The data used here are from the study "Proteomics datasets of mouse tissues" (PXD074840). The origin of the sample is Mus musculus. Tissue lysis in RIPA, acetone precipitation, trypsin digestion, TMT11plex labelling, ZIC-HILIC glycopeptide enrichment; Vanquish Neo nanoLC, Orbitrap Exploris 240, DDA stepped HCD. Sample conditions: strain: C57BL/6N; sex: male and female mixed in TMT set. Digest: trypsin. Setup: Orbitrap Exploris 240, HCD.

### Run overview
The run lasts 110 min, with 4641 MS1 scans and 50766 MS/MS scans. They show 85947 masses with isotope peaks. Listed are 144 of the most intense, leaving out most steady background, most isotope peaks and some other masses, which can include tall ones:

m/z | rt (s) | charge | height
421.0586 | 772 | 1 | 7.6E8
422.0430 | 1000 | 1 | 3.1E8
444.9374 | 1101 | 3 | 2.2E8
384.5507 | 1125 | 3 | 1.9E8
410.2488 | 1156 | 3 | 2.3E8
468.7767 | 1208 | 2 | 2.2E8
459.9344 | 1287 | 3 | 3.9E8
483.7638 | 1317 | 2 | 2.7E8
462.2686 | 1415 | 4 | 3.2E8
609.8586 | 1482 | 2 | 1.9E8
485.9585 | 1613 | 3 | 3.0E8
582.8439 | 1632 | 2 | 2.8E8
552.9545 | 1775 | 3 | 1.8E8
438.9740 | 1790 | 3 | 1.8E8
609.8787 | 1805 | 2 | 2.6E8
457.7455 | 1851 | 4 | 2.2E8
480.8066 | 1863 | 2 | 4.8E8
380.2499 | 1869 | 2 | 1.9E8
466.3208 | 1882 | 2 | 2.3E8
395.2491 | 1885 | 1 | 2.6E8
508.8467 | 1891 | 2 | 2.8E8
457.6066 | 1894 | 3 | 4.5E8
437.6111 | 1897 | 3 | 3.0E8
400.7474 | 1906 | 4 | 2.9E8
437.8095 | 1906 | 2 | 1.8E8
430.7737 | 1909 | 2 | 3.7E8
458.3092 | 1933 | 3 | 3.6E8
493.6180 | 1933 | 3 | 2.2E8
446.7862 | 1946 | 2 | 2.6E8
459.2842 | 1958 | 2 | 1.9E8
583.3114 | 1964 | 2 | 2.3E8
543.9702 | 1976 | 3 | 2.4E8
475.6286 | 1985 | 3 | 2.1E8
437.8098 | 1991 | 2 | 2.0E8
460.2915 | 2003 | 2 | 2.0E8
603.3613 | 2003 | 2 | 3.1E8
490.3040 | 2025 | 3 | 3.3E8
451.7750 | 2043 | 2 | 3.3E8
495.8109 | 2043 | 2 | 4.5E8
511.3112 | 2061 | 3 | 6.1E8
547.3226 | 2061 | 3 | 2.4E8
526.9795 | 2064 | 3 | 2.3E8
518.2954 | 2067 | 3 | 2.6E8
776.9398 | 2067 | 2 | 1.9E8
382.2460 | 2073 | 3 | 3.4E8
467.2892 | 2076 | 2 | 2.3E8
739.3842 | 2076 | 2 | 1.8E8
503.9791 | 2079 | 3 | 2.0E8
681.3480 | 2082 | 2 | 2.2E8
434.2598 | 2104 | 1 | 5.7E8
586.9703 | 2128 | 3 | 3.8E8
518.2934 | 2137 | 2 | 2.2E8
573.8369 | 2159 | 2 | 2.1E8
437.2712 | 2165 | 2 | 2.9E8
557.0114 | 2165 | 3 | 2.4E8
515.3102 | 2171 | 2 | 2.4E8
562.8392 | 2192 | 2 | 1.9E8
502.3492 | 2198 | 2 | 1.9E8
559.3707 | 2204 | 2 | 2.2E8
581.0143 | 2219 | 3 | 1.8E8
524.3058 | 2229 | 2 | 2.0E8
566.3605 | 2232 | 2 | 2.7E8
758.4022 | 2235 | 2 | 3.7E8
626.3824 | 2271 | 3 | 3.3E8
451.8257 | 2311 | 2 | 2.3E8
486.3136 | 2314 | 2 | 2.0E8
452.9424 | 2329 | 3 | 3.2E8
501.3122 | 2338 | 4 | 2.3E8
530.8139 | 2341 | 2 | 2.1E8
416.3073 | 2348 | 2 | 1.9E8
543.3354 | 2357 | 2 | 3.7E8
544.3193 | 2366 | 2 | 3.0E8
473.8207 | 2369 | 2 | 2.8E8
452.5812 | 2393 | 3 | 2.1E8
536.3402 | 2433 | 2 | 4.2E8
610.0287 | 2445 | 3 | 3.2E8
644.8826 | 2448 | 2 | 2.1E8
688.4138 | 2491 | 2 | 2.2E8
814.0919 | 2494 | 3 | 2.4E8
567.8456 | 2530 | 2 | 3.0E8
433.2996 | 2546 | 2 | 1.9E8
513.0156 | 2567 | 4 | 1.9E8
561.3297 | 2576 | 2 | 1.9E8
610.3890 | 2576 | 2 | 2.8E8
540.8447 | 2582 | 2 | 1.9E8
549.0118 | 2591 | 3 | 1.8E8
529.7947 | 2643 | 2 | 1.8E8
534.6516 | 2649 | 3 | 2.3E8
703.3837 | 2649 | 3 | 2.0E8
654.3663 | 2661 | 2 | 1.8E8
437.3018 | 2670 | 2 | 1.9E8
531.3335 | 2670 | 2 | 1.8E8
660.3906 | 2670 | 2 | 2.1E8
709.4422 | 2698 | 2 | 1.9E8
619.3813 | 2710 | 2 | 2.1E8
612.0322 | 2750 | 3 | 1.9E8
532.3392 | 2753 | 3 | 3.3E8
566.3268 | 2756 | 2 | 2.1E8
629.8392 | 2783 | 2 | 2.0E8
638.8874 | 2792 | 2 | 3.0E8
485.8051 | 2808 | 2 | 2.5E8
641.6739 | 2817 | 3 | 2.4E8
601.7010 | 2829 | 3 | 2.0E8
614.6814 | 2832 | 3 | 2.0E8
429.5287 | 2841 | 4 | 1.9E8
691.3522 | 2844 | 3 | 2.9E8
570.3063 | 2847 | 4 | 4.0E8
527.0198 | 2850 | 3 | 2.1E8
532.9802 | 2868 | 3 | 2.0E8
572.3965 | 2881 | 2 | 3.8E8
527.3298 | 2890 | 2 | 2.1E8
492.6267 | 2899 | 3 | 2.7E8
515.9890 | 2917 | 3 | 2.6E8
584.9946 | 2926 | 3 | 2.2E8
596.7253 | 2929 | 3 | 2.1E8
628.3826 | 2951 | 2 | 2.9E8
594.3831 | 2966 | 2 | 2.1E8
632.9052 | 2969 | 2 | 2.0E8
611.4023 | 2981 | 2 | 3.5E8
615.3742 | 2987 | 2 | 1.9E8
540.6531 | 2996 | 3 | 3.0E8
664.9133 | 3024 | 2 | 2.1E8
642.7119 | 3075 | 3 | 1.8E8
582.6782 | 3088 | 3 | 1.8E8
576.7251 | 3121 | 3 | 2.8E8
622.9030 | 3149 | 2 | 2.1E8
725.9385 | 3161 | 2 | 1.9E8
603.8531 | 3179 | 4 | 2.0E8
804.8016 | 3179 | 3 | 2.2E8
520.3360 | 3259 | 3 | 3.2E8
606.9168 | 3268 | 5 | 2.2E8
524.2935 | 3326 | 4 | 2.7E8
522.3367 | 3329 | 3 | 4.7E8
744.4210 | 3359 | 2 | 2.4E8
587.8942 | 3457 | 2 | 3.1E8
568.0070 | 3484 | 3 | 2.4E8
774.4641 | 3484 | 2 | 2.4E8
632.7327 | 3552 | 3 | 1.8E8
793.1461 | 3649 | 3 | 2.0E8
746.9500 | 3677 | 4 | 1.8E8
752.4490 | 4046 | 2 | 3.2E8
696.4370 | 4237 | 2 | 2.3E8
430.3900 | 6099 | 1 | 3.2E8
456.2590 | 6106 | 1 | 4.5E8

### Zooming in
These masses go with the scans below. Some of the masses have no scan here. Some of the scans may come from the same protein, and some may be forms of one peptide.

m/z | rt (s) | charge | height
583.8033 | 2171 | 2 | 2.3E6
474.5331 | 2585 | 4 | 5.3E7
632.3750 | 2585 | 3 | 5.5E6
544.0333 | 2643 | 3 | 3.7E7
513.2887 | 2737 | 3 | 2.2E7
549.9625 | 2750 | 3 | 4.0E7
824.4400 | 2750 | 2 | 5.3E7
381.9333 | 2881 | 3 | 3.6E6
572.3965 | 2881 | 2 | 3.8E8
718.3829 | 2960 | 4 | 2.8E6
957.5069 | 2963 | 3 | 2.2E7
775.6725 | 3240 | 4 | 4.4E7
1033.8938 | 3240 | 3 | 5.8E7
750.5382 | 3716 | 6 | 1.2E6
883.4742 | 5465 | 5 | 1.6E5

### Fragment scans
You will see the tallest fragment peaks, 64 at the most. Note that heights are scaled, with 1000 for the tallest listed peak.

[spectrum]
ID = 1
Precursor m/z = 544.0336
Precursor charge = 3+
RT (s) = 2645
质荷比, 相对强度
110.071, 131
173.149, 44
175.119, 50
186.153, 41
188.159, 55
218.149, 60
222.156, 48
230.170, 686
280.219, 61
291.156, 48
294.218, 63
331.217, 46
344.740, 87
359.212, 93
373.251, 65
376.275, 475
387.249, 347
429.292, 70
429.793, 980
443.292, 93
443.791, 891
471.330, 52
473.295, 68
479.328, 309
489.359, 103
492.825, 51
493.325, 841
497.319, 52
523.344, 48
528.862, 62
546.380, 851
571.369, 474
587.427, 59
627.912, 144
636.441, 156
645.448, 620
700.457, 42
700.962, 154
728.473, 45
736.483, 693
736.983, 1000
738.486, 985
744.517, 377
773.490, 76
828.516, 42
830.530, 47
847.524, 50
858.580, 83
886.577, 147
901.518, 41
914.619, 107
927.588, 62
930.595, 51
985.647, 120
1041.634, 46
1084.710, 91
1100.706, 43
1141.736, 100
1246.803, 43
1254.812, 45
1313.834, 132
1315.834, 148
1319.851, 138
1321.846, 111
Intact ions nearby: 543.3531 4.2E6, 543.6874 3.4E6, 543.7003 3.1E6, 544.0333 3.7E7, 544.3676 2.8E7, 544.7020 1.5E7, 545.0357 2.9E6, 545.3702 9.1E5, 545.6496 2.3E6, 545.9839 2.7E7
Putative peptide: (+229.16)-EK(+229.16)GIVVGIK(+229.16) (prob. 0.99)
Protein: Fructose-bisphosphate aldolase B (Aldob, Q91Y97)
Peak labels: 230.17 -> cleaved tag | 331.22 -> a1 | 359.21 -> b1 | 376.28 -> y1 | 387.25 -> b3²⁺ | 443.79 -> b4²⁺ | 489.36 -> y2 | 493.33 -> b5²⁺ | 546.38 -> y3 | 571.37 -> b7²⁺ | 627.91 -> b8²⁺ | 636.44 -> y8²⁺ | 645.45 -> y4 | 744.52 -> y5 | 773.49 -> b3 | 858.58 -> a4 | 886.58 -> b4 | 914.62 -> y7 | 985.65 -> b5 | 1084.71 -> b6 | 1141.74 -> b7 | 1254.81 -> b8

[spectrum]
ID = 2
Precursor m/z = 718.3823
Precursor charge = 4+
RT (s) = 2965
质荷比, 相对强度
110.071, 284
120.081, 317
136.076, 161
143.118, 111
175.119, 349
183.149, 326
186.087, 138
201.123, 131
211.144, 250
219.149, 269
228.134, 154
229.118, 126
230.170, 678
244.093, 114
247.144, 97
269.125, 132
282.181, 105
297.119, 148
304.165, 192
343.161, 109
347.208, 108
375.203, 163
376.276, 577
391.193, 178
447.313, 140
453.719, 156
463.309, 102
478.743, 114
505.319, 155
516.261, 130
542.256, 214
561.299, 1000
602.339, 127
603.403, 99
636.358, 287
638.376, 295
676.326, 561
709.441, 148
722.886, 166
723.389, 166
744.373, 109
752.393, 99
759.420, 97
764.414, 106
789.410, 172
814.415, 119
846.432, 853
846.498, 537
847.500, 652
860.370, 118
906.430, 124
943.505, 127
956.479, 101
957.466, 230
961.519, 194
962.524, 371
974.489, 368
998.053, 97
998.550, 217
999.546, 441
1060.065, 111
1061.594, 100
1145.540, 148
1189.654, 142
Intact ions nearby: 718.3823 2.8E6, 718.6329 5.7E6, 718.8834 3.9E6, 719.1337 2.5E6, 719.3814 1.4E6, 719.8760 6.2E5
Putative peptide: LDQGGAPLAGTNK(+229.16)ETTIQGLDGLSER (prob. 0.90)
Protein: Fructose-bisphosphate aldolase B (Aldob, Q91Y97)
Peak labels: 175.12 -> y1 | 186.09 -> GGA internal | 201.12 -> a2 | 229.12 -> b2 | 230.17 -> cleaved tag | 282.18 -> APL internal | 304.17 -> y2 | 343.16 -> GLDG internal | 391.19 -> y3 | 478.74 -> y9-H2O²⁺ | 542.26 -> b6 | 561.30 -> y5 | 676.33 -> y6 | 752.39 -> b8 | 789.41 -> y7 | 846.43 -> y8 | 956.48 -> y9-H2O | 957.47 -> y9-NH3 | 974.49 -> y9 | 1060.07 -> y18²⁺

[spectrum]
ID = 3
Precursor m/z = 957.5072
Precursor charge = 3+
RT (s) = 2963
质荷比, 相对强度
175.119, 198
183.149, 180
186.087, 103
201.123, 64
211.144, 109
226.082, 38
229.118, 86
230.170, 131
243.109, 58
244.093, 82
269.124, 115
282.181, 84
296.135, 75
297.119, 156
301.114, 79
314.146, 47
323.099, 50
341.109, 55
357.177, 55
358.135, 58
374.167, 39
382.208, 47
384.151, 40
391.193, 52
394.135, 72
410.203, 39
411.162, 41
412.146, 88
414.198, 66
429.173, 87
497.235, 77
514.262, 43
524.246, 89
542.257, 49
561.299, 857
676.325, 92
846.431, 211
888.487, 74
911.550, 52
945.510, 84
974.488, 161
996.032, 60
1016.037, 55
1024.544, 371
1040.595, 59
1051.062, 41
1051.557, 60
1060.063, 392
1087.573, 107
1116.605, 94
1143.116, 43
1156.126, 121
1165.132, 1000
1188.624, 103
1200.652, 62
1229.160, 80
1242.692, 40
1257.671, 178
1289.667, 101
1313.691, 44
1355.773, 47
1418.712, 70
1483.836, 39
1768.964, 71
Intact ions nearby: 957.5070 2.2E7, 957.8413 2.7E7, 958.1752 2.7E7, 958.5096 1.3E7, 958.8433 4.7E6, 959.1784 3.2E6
Same neutral mass as scan 2, in a different charge state and at about the same time. Recurring here: scan 2's b6, y1, y3, y5, y6, y8, y9 and y18²⁺.
Putative peptide: LDQGGAPLAGTNK(+229.16)ETTIQGLDGLSER (prob. 0.99)
Protein: Fructose-bisphosphate aldolase B (Aldob, Q91Y97)
Peak labels: 175.12 -> y1 | 183.15 -> PL-CO internal | 186.09 -> QG internal | 201.12 -> a2 | 211.14 -> PL internal | 229.12 -> b2 | 230.17 -> cleaved tag | 243.11 -> QGG internal | 244.09 -> DQ internal | 282.18 -> APL internal | 301.11 -> DQG internal | 314.15 -> QGGA internal | 357.18 -> b3 | 358.14 -> DQGG internal | 374.17 -> y3-NH3 | 391.19 -> y3 | 414.20 -> b4 | 514.26 -> a6 | 524.25 -> b6-H2O | 542.26 -> b6 | 561.30 -> y5 | 676.33 -> y6 | 846.43 -> y8 | 888.49 -> y14²⁺ | 945.51 -> y15²⁺ | 974.49 -> y9 | 996.03 -> y16²⁺ | 1016.04 -> y17-NH3²⁺ | 1024.54 -> y17²⁺ | 1051.06 -> y18-H2O²⁺ | 1051.56 -> y18-NH3²⁺ | 1060.06 -> y18²⁺ | 1087.57 -> y10 | 1116.61 -> y19²⁺ | 1156.13 -> y20-H2O²⁺ | 1165.13 -> y20²⁺ | 1188.62 -> y11 | 1200.65 -> y21²⁺ | 1229.16 -> y22²⁺ | 1257.67 -> y23²⁺ | 1289.67 -> y12 | 1418.71 -> y13

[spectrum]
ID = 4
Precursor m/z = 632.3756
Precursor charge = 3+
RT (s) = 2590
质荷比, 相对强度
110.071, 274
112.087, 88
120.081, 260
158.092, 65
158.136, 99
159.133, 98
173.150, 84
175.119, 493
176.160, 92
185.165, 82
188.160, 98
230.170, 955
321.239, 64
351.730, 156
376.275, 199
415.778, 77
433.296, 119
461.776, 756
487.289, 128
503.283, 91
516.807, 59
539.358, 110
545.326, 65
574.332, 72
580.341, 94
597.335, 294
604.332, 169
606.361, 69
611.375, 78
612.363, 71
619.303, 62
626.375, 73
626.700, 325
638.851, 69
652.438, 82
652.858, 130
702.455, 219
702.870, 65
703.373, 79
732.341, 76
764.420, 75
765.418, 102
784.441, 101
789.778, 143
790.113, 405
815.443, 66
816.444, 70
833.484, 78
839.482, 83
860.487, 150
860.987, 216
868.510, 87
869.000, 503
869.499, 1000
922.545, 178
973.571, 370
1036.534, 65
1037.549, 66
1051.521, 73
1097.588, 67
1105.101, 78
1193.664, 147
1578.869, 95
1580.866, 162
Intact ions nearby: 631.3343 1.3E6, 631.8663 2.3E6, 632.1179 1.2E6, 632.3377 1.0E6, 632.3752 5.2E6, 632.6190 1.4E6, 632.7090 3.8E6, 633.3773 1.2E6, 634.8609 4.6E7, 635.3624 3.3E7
Putative peptide: (+229.16)-K(+229.16)DGVDFGK(+229.16)WR (prob. 0.90)
Protein: Fructose-bisphosphate aldolase B (Aldob, Q91Y97)
Peak labels: 112.09 -> imm(R-NH3) | 120.08 -> imm(F) | 158.09 -> y1-NH3 | 175.12 -> y1 | 230.17 -> cleaved tag | 351.73 -> b2²⁺ | 461.78 -> y5²⁺ | 487.29 -> b5²⁺ | 597.34 -> y8²⁺ | 626.38 -> precursor-H2O³⁺ | 626.70 -> precursor-NH3³⁺ | 702.46 -> b2 | 922.55 -> y5 | 973.57 -> b5 | 1193.66 -> y8

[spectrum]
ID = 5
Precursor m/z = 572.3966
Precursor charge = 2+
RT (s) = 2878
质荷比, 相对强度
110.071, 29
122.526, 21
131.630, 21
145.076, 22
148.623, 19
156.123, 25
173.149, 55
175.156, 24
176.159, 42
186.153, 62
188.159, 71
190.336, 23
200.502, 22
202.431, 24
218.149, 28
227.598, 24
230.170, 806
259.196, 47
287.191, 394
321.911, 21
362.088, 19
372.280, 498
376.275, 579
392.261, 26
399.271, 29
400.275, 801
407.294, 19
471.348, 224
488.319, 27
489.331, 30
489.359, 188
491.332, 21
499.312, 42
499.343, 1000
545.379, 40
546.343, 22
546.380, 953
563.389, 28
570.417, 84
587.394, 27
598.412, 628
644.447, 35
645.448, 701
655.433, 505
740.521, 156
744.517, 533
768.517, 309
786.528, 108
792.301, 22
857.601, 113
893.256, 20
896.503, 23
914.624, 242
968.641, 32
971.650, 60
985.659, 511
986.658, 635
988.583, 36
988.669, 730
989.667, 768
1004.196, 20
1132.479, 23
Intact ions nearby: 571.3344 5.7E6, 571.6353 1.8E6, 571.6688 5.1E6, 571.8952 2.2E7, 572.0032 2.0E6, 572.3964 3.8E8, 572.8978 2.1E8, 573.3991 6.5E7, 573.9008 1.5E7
Compared with scan 1, this peptide measures about 486.30 Da lighter. The peaks in common include scan 1's y1, y2, y3, y4 and y5. Moved by the same mass: scan 1's b3 to 287.19 (b1 here), b4 to 400.28 (b2 here), b5 to 499.34 (b3 here), b6 to 598.41 (b4 here), b7 to 655.43 (b5 here).
Putative peptide: (+229.16)-GIVVGIK(+229.16) (prob. 0.99)
Protein: Fructose-bisphosphate aldolase B (Aldob, Q91Y97)
Peak labels: 230.17 -> cleaved tag | 259.20 -> a1 | 287.19 -> b1 | 372.28 -> a2 | 376.28 -> y1 | 400.28 -> b2 | 471.35 -> a3 | 489.36 -> y2 | 499.34 -> b3 | 546.38 -> y3 | 563.39 -> precursor-H2O²⁺ | 570.42 -> a4 | 598.41 -> b4 | 645.45 -> y4 | 655.43 -> b5 | 740.52 -> a6 | 744.52 -> y5 | 768.52 -> b6 | 857.60 -> y6

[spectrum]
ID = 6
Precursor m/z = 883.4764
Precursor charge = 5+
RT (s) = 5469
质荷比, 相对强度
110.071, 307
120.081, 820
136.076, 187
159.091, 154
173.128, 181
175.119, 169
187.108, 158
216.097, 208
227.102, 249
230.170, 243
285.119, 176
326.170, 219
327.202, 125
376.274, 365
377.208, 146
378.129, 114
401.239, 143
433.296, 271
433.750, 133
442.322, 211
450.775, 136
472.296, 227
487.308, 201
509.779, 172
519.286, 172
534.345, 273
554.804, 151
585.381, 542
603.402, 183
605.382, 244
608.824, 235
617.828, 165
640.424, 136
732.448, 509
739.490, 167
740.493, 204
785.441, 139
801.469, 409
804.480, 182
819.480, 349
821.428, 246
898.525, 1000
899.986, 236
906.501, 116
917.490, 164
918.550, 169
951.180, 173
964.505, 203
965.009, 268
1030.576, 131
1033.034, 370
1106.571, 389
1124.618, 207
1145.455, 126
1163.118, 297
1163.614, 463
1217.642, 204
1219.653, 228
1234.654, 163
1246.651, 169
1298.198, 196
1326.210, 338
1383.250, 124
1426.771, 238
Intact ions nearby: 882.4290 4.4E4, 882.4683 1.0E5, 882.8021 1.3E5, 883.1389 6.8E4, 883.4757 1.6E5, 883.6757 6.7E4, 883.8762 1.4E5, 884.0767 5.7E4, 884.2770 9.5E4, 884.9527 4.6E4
Putative peptide: (+229.16)-ELLFSVDNSISQSIGGVILFHETLYQK(+229.16)DSQGNLFR (prob. 0.90)
Protein: Fructose-bisphosphate aldolase B (Aldob, Q91Y97)
Peak labels: 110.07 -> imm(H) | 120.08 -> imm(F) | 136.08 -> imm(Y) | 175.12 -> y1 | 187.11 -> SV internal | 216.10 -> SQ internal | 230.17 -> cleaved tag | 327.20 -> IGGV internal | 472.30 -> b2 | 585.38 -> b3 | 732.45 -> b4 | 801.47 -> b5-H2O | 819.48 -> b5 | 821.43 -> y7 | 899.99 -> y13²⁺ | 918.55 -> b6 | 951.18 -> y23³⁺ | 964.51 -> y14²⁺ | 965.01 -> y14²⁺ iso1 | 1033.03 -> y15²⁺ | 1106.57 -> y16²⁺ | 1163.12 -> y17²⁺ | 1163.61 -> y17²⁺ iso1 | 1219.65 -> y18²⁺ | 1234.65 -> b9 | 1326.21 -> y21²⁺

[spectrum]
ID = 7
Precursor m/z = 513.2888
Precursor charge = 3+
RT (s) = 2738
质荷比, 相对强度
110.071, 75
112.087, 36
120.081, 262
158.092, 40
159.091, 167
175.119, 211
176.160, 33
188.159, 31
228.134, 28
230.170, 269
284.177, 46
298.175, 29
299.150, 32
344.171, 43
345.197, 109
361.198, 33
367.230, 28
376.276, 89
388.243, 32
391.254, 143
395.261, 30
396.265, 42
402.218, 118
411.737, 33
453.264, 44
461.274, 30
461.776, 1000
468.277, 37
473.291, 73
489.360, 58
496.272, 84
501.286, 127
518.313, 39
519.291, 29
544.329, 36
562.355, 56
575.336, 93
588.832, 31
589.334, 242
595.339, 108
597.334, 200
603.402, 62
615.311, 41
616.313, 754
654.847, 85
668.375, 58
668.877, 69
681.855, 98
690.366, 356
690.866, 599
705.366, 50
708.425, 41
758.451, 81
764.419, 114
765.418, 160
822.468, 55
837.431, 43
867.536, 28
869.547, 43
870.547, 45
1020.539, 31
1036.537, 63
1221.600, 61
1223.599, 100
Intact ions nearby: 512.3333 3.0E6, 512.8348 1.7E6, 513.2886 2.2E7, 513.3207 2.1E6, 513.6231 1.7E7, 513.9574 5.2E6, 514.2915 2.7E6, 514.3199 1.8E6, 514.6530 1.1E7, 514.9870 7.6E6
Compared with scan 4, the neutral mass is about 357.26 Da lighter. Recurring here: scan 4's y1, y5²⁺ and y8²⁺. Shifted by that mass: scan 4's b2 to 345.20 (b1 here), b5 to 616.31 (b4 here).
Putative peptide: (+229.16)-DGVDFGK(+229.16)WR (prob. 0.99)
Protein: Fructose-bisphosphate aldolase B (Aldob, Q91Y97)
Peak labels: 112.09 -> imm(R-NH3) | 120.08 -> imm(F) | 158.09 -> y1-NH3 | 159.09 -> imm(W) | 175.12 -> y1 | 230.17 -> cleaved tag | 344.17 -> y2-NH3 | 345.20 -> b1 | 361.20 -> y2 | 388.24 -> y4²⁺ | 402.22 -> b2 | 453.26 -> y5-NH3²⁺ | 461.78 -> y5²⁺ | 473.29 -> a3 | 501.29 -> b3 | 519.29 -> y6²⁺ | 562.36 -> FGK(+229.16) internal | 589.33 -> b7²⁺ | 597.33 -> y8²⁺ | 616.31 -> b4 | 758.45 -> y4-NH3 | 1020.54 -> y6-NH3

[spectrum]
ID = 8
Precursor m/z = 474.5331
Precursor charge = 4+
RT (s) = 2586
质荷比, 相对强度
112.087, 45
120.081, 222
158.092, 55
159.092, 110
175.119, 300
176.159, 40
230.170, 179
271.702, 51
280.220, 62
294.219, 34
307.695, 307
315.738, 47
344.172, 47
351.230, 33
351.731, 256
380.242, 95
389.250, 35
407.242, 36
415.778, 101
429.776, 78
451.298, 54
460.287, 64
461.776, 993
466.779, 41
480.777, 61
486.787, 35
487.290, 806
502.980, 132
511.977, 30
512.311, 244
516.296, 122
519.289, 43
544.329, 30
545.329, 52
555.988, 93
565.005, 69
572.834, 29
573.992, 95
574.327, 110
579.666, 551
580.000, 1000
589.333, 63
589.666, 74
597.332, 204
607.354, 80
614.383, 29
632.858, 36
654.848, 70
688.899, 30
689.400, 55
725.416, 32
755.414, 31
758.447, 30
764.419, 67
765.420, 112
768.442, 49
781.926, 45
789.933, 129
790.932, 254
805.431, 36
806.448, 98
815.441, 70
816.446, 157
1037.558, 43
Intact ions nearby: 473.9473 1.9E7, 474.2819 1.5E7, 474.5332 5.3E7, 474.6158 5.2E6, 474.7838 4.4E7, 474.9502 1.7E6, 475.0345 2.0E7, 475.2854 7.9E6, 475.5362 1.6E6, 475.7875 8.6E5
Same neutral mass as scan 4, in a different charge state and at about the same time. Shared peaks include scan 4's b2²⁺, b5²⁺, y1, y5²⁺ and y8²⁺.
Putative peptide: (+229.16)-K(+229.16)DGVDFGK(+229.16)WR (prob. 0.99)
Protein: Fructose-bisphosphate aldolase B (Aldob, Q91Y97)
Peak labels: 112.09 -> imm(R-NH3) | 120.08 -> imm(F) | 158.09 -> y1-NH3 | 159.09 -> imm(W) | 175.12 -> y1 | 230.17 -> cleaved tag | 294.22 -> b1²⁺ | 344.17 -> y2-NH3 | 351.73 -> b2²⁺ | 380.24 -> b3²⁺ | 429.78 -> b4²⁺ | 461.78 -> y5²⁺ | 487.29 -> b5²⁺ | 512.31 -> b8³⁺ | 519.29 -> y6²⁺ | 589.33 -> b7²⁺ | 597.33 -> y8²⁺ | 654.85 -> y9²⁺ | 758.45 -> y4-NH3
Likely also present: (+229.16)-RIDQAFALTR [z=3] - 389.25 -> y3 | 460.29 -> y4 | 607.35 -> y5 | 614.38 -> b3 | 806.45 -> y7

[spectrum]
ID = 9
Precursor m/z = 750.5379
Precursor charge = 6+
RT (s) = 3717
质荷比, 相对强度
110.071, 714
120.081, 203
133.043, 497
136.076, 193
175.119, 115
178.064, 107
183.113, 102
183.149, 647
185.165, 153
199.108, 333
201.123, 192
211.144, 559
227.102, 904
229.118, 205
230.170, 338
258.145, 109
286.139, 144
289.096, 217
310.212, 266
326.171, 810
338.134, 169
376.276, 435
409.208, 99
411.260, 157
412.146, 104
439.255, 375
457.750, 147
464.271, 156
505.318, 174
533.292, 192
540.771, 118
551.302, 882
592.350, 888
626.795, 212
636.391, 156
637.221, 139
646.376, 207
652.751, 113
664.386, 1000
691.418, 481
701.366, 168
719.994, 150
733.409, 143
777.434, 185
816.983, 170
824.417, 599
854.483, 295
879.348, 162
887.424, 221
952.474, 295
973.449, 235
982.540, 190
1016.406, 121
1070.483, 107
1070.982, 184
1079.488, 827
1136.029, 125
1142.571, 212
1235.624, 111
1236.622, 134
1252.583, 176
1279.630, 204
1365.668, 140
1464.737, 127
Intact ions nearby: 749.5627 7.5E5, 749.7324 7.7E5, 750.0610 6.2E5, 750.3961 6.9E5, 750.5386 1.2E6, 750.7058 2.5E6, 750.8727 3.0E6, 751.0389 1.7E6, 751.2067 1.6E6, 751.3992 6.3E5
Putative peptide: (+229.16)-YASIC(+57.02)QQN(+0.98)GLVPIVEPEVLPDGDHDLEHC(+57.02)QYVSEK(+229.16) (prob. 0.90)
Protein: Fructose-bisphosphate aldolase B (Aldob, Q91Y97)
Peak labels: 110.07 -> imm(H) | 133.04 -> imm(C(cam)) | 136.08 -> imm(Y) | 183.11 -> SI-H2O internal | 183.15 -> PI-CO internal | 199.11 -> EP-CO internal | 201.12 -> SI internal | 211.14 -> PI internal | 227.10 -> EP internal | 229.12 -> VE internal | 230.17 -> cleaved tag | 286.14 -> N(+0.98)GL internal | 289.10 -> C(+57.02)Q internal | 310.21 -> LVP internal | 326.17 -> VEP internal | 376.28 -> y1 | 439.26 -> PIVE internal | 464.27 -> b2 | 505.32 -> y2 | 533.29 -> b3-H2O | 551.30 -> b3 | 592.35 -> y3 | 636.39 -> a4 | 637.22 -> PDGDHD internal | 646.38 -> b4-H2O | 664.39 -> b4 | 691.42 -> y4 | 719.99 -> y16³⁺ | 824.42 -> b5 | 854.48 -> y5 | 887.42 -> y12²⁺ | 952.47 -> b6 | 973.45 -> y14²⁺ | 982.54 -> y6 | 1070.48 -> y16-H2O²⁺ | 1070.98 -> y16-NH3²⁺ | 1079.49 -> y16²⁺ | 1136.03 -> y17²⁺ | 1142.57 -> y7 | 1252.58 -> b9 | 1279.63 -> y8 | 1365.67 -> b10 | 1464.74 -> b11

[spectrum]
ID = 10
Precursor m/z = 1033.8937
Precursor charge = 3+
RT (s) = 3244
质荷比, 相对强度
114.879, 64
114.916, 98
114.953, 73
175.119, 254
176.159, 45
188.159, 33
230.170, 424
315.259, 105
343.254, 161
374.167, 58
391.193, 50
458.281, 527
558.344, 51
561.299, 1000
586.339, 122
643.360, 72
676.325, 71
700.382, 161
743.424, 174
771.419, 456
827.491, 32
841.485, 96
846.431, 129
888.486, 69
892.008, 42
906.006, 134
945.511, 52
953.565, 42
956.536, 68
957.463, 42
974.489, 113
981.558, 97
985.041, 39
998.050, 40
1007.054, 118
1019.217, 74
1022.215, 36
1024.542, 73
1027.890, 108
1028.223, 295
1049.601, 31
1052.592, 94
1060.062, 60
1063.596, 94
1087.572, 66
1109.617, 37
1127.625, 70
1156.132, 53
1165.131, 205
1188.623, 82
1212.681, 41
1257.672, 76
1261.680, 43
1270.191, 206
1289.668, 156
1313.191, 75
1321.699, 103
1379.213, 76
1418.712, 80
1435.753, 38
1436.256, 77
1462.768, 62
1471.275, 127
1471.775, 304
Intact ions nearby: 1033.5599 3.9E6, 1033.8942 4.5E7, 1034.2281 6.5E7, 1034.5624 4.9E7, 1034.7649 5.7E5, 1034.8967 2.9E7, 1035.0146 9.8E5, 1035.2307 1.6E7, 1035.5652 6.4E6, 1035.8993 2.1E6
Against scan 2, this peptide measures about 229.16 Da heavier. Shared peaks include that scan's y1, y3, y5, y6, y8, y9 and y18²⁺. Shifted by that mass: that scan's b2 to 458.28, b6 to 771.42, b8 to 981.56.
Putative peptide: (+229.16)-LDQGGAPLAGTNK(+229.16)ETTIQGLDGLSER (prob. 0.99)
Protein: Fructose-bisphosphate aldolase B (Aldob, Q91Y97)
Peak labels: 175.12 -> y1 | 230.17 -> cleaved tag | 315.26 -> a1 | 343.25 -> b1 | 374.17 -> y3-NH3 | 391.19 -> y3 | 458.28 -> b2 | 558.34 -> a3 | 561.30 -> y5 | 586.34 -> b3 | 643.36 -> b4 | 676.33 -> y6 | 700.38 -> b5 | 743.42 -> a6 | 771.42 -> b6 | 841.49 -> b13²⁺ | 846.43 -> y8 | 888.49 -> y14²⁺ | 906.01 -> b14²⁺ | 945.51 -> y15²⁺ | 953.57 -> a8 | 956.54 -> b15²⁺ | 957.46 -> y9-NH3 | 974.49 -> y9 | 981.56 -> b8 | 998.05 -> b16-H2O²⁺ | 1007.05 -> b16²⁺ | 1024.54 -> y17²⁺ | 1027.89 -> precursor-H2O³⁺ | 1028.22 -> precursor-NH3³⁺ | 1052.59 -> b9 | 1060.06 -> y18²⁺ | 1063.60 -> b17²⁺ | 1087.57 -> y10 | 1109.62 -> b10 | 1127.63 -> b18²⁺ | 1156.13 -> b19²⁺ | 1165.13 -> y20²⁺ | 1188.62 -> y11 | 1212.68 -> b20²⁺ | 1257.67 -> y23²⁺ | 1261.68 -> b21-NH3²⁺ | 1270.19 -> b21²⁺ | 1289.67 -> y12 | 1313.19 -> y24-NH3²⁺ | 1321.70 -> y24²⁺ | 1379.21 -> y25²⁺ | 1418.71 -> y13

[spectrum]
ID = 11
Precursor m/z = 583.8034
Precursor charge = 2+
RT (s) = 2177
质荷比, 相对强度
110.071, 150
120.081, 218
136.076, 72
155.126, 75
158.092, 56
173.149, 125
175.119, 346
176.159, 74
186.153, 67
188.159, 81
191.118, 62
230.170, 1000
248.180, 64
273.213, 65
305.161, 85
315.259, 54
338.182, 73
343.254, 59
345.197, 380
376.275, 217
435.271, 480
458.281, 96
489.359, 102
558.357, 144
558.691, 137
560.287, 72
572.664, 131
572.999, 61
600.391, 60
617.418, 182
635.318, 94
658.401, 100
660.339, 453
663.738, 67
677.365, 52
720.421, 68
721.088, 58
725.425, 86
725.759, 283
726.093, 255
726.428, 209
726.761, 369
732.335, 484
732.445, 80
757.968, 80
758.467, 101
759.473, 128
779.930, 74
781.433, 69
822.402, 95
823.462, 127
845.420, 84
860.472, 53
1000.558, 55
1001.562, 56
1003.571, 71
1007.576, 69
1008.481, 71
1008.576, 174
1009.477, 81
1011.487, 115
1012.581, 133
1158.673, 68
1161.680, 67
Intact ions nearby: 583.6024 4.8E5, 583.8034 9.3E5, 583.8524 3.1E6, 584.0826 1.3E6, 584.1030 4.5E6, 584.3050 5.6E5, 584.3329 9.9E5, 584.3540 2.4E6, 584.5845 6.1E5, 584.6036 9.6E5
Putative peptide: (+229.16)-DSQGN(+0.98)LFR (prob. 0.98)
Protein: Fructose-bisphosphate aldolase B (Aldob, Q91Y97)
Peak labels: 120.08 -> imm(F) | 158.09 -> y1-NH3 | 175.12 -> y1 | 230.17 -> cleaved tag | 305.16 -> y2-NH3 | 345.20 -> b1 | 435.27 -> y3 | 560.29 -> b3 | 732.34 -> b5 | 822.40 -> y7 | 845.42 -> b6

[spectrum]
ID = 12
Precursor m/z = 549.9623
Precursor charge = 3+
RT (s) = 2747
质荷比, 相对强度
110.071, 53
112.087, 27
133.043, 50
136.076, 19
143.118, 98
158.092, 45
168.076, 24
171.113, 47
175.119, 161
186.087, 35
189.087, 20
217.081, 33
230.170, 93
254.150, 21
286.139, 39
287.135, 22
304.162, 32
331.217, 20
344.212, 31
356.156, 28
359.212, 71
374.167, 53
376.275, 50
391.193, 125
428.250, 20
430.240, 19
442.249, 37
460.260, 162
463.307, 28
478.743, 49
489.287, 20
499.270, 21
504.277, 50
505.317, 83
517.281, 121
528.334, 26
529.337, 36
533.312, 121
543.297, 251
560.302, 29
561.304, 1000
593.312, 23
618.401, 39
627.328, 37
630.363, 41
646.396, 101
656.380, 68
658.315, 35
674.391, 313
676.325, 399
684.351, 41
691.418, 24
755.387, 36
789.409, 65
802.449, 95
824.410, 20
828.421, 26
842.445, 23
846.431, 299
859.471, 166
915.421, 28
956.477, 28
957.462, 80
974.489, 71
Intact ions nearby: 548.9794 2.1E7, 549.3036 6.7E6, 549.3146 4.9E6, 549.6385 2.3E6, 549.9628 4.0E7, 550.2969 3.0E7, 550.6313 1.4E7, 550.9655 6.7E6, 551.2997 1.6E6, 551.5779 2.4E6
Compared with scan 3, the neutral mass is about 1222.63 Da lighter. The peaks in common include that scan's y1, y3, y6, y8 and y9.
Putative peptide: (+229.16)-ETTIQGLDGLSER (prob. 0.95)
Protein: Fructose-bisphosphate aldolase B (Aldob, Q91Y97)
Peak labels: 112.09 -> imm(R-NH3) | 143.12 -> GL-CO internal | 158.09 -> y1-NH3 | 171.11 -> GL internal | 175.12 -> y1 | 186.09 -> QG internal | 189.09 -> SE-CO internal | 217.08 -> SE internal | 230.17 -> cleaved tag | 286.14 -> GLD internal | 287.14 -> y2-NH3 | 304.16 -> y2 | 331.22 -> a1 | 359.21 -> b1 | 374.17 -> y3-NH3 | 391.19 -> y3 | 442.25 -> b2-H2O | 460.26 -> b2 | 478.74 -> y9-H2O²⁺ | 504.28 -> y4 | 533.31 -> a3 | 543.30 -> b3-H2O | 561.30 -> b3 | 646.40 -> a4 | 656.38 -> b4-H2O | 658.32 -> y6-H2O | 674.39 -> b4 | 676.33 -> y6 | 789.41 -> y7 | 802.45 -> b5 | 828.42 -> y8-H2O | 842.45 -> b6-NH3 | 846.43 -> y8 | 859.47 -> b6 | 956.48 -> y9-H2O | 957.46 -> y9-NH3 | 974.49 -> y9

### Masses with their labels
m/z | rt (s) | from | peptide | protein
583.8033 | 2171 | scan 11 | (+229.16)-DSQGN(+0.98)LFR | Aldob
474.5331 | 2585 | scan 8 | (+229.16)-K(+229.16)DGVDFGK(+229.16)WR | Aldob
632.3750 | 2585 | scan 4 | (+229.16)-K(+229.16)DGVDFGK(+229.16)WR | Aldob
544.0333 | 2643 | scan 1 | (+229.16)-EK(+229.16)GIVVGIK(+229.16) | Aldob
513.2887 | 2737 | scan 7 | (+229.16)-DGVDFGK(+229.16)WR | Aldob
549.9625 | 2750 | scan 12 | (+229.16)-ETTIQGLDGLSER | Aldob
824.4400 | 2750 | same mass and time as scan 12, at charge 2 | (+229.16)-ETTIQGLDGLSER | Aldob
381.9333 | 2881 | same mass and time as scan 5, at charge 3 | (+229.16)-GIVVGIK(+229.16) | Aldob
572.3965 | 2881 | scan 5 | (+229.16)-GIVVGIK(+229.16) | Aldob
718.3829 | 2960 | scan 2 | LDQGGAPLAGTNK(+229.16)ETTIQGLDGLSER | Aldob
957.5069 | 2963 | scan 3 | LDQGGAPLAGTNK(+229.16)ETTIQGLDGLSER | Aldob
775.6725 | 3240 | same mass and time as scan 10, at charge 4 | (+229.16)-LDQGGAPLAGTNK(+229.16)ETTIQGLDGLSER | Aldob
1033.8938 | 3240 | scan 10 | (+229.16)-LDQGGAPLAGTNK(+229.16)ETTIQGLDGLSER | Aldob
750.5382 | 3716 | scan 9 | (+229.16)-YASIC(+57.02)QQN(+0.98)GLVPIVEPEVLPDGDHDLEHC(+57.02)QYVSEK(+229.16) | Aldob
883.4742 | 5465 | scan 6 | (+229.16)-ELLFSVDNSISQSIGGVILFHETLYQK(+229.16)DSQGNLFR | Aldob

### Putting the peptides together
- Scans 1, 2, 3, 4, 5, 6, 7, 8, 9, 10, 11 and 12: 9 peptides of Fructose-bisphosphate aldolase B (Aldob, Q91Y97). These scans cover residues 61-95, 100-134, 140-149 and 174-208 of its 364 residues.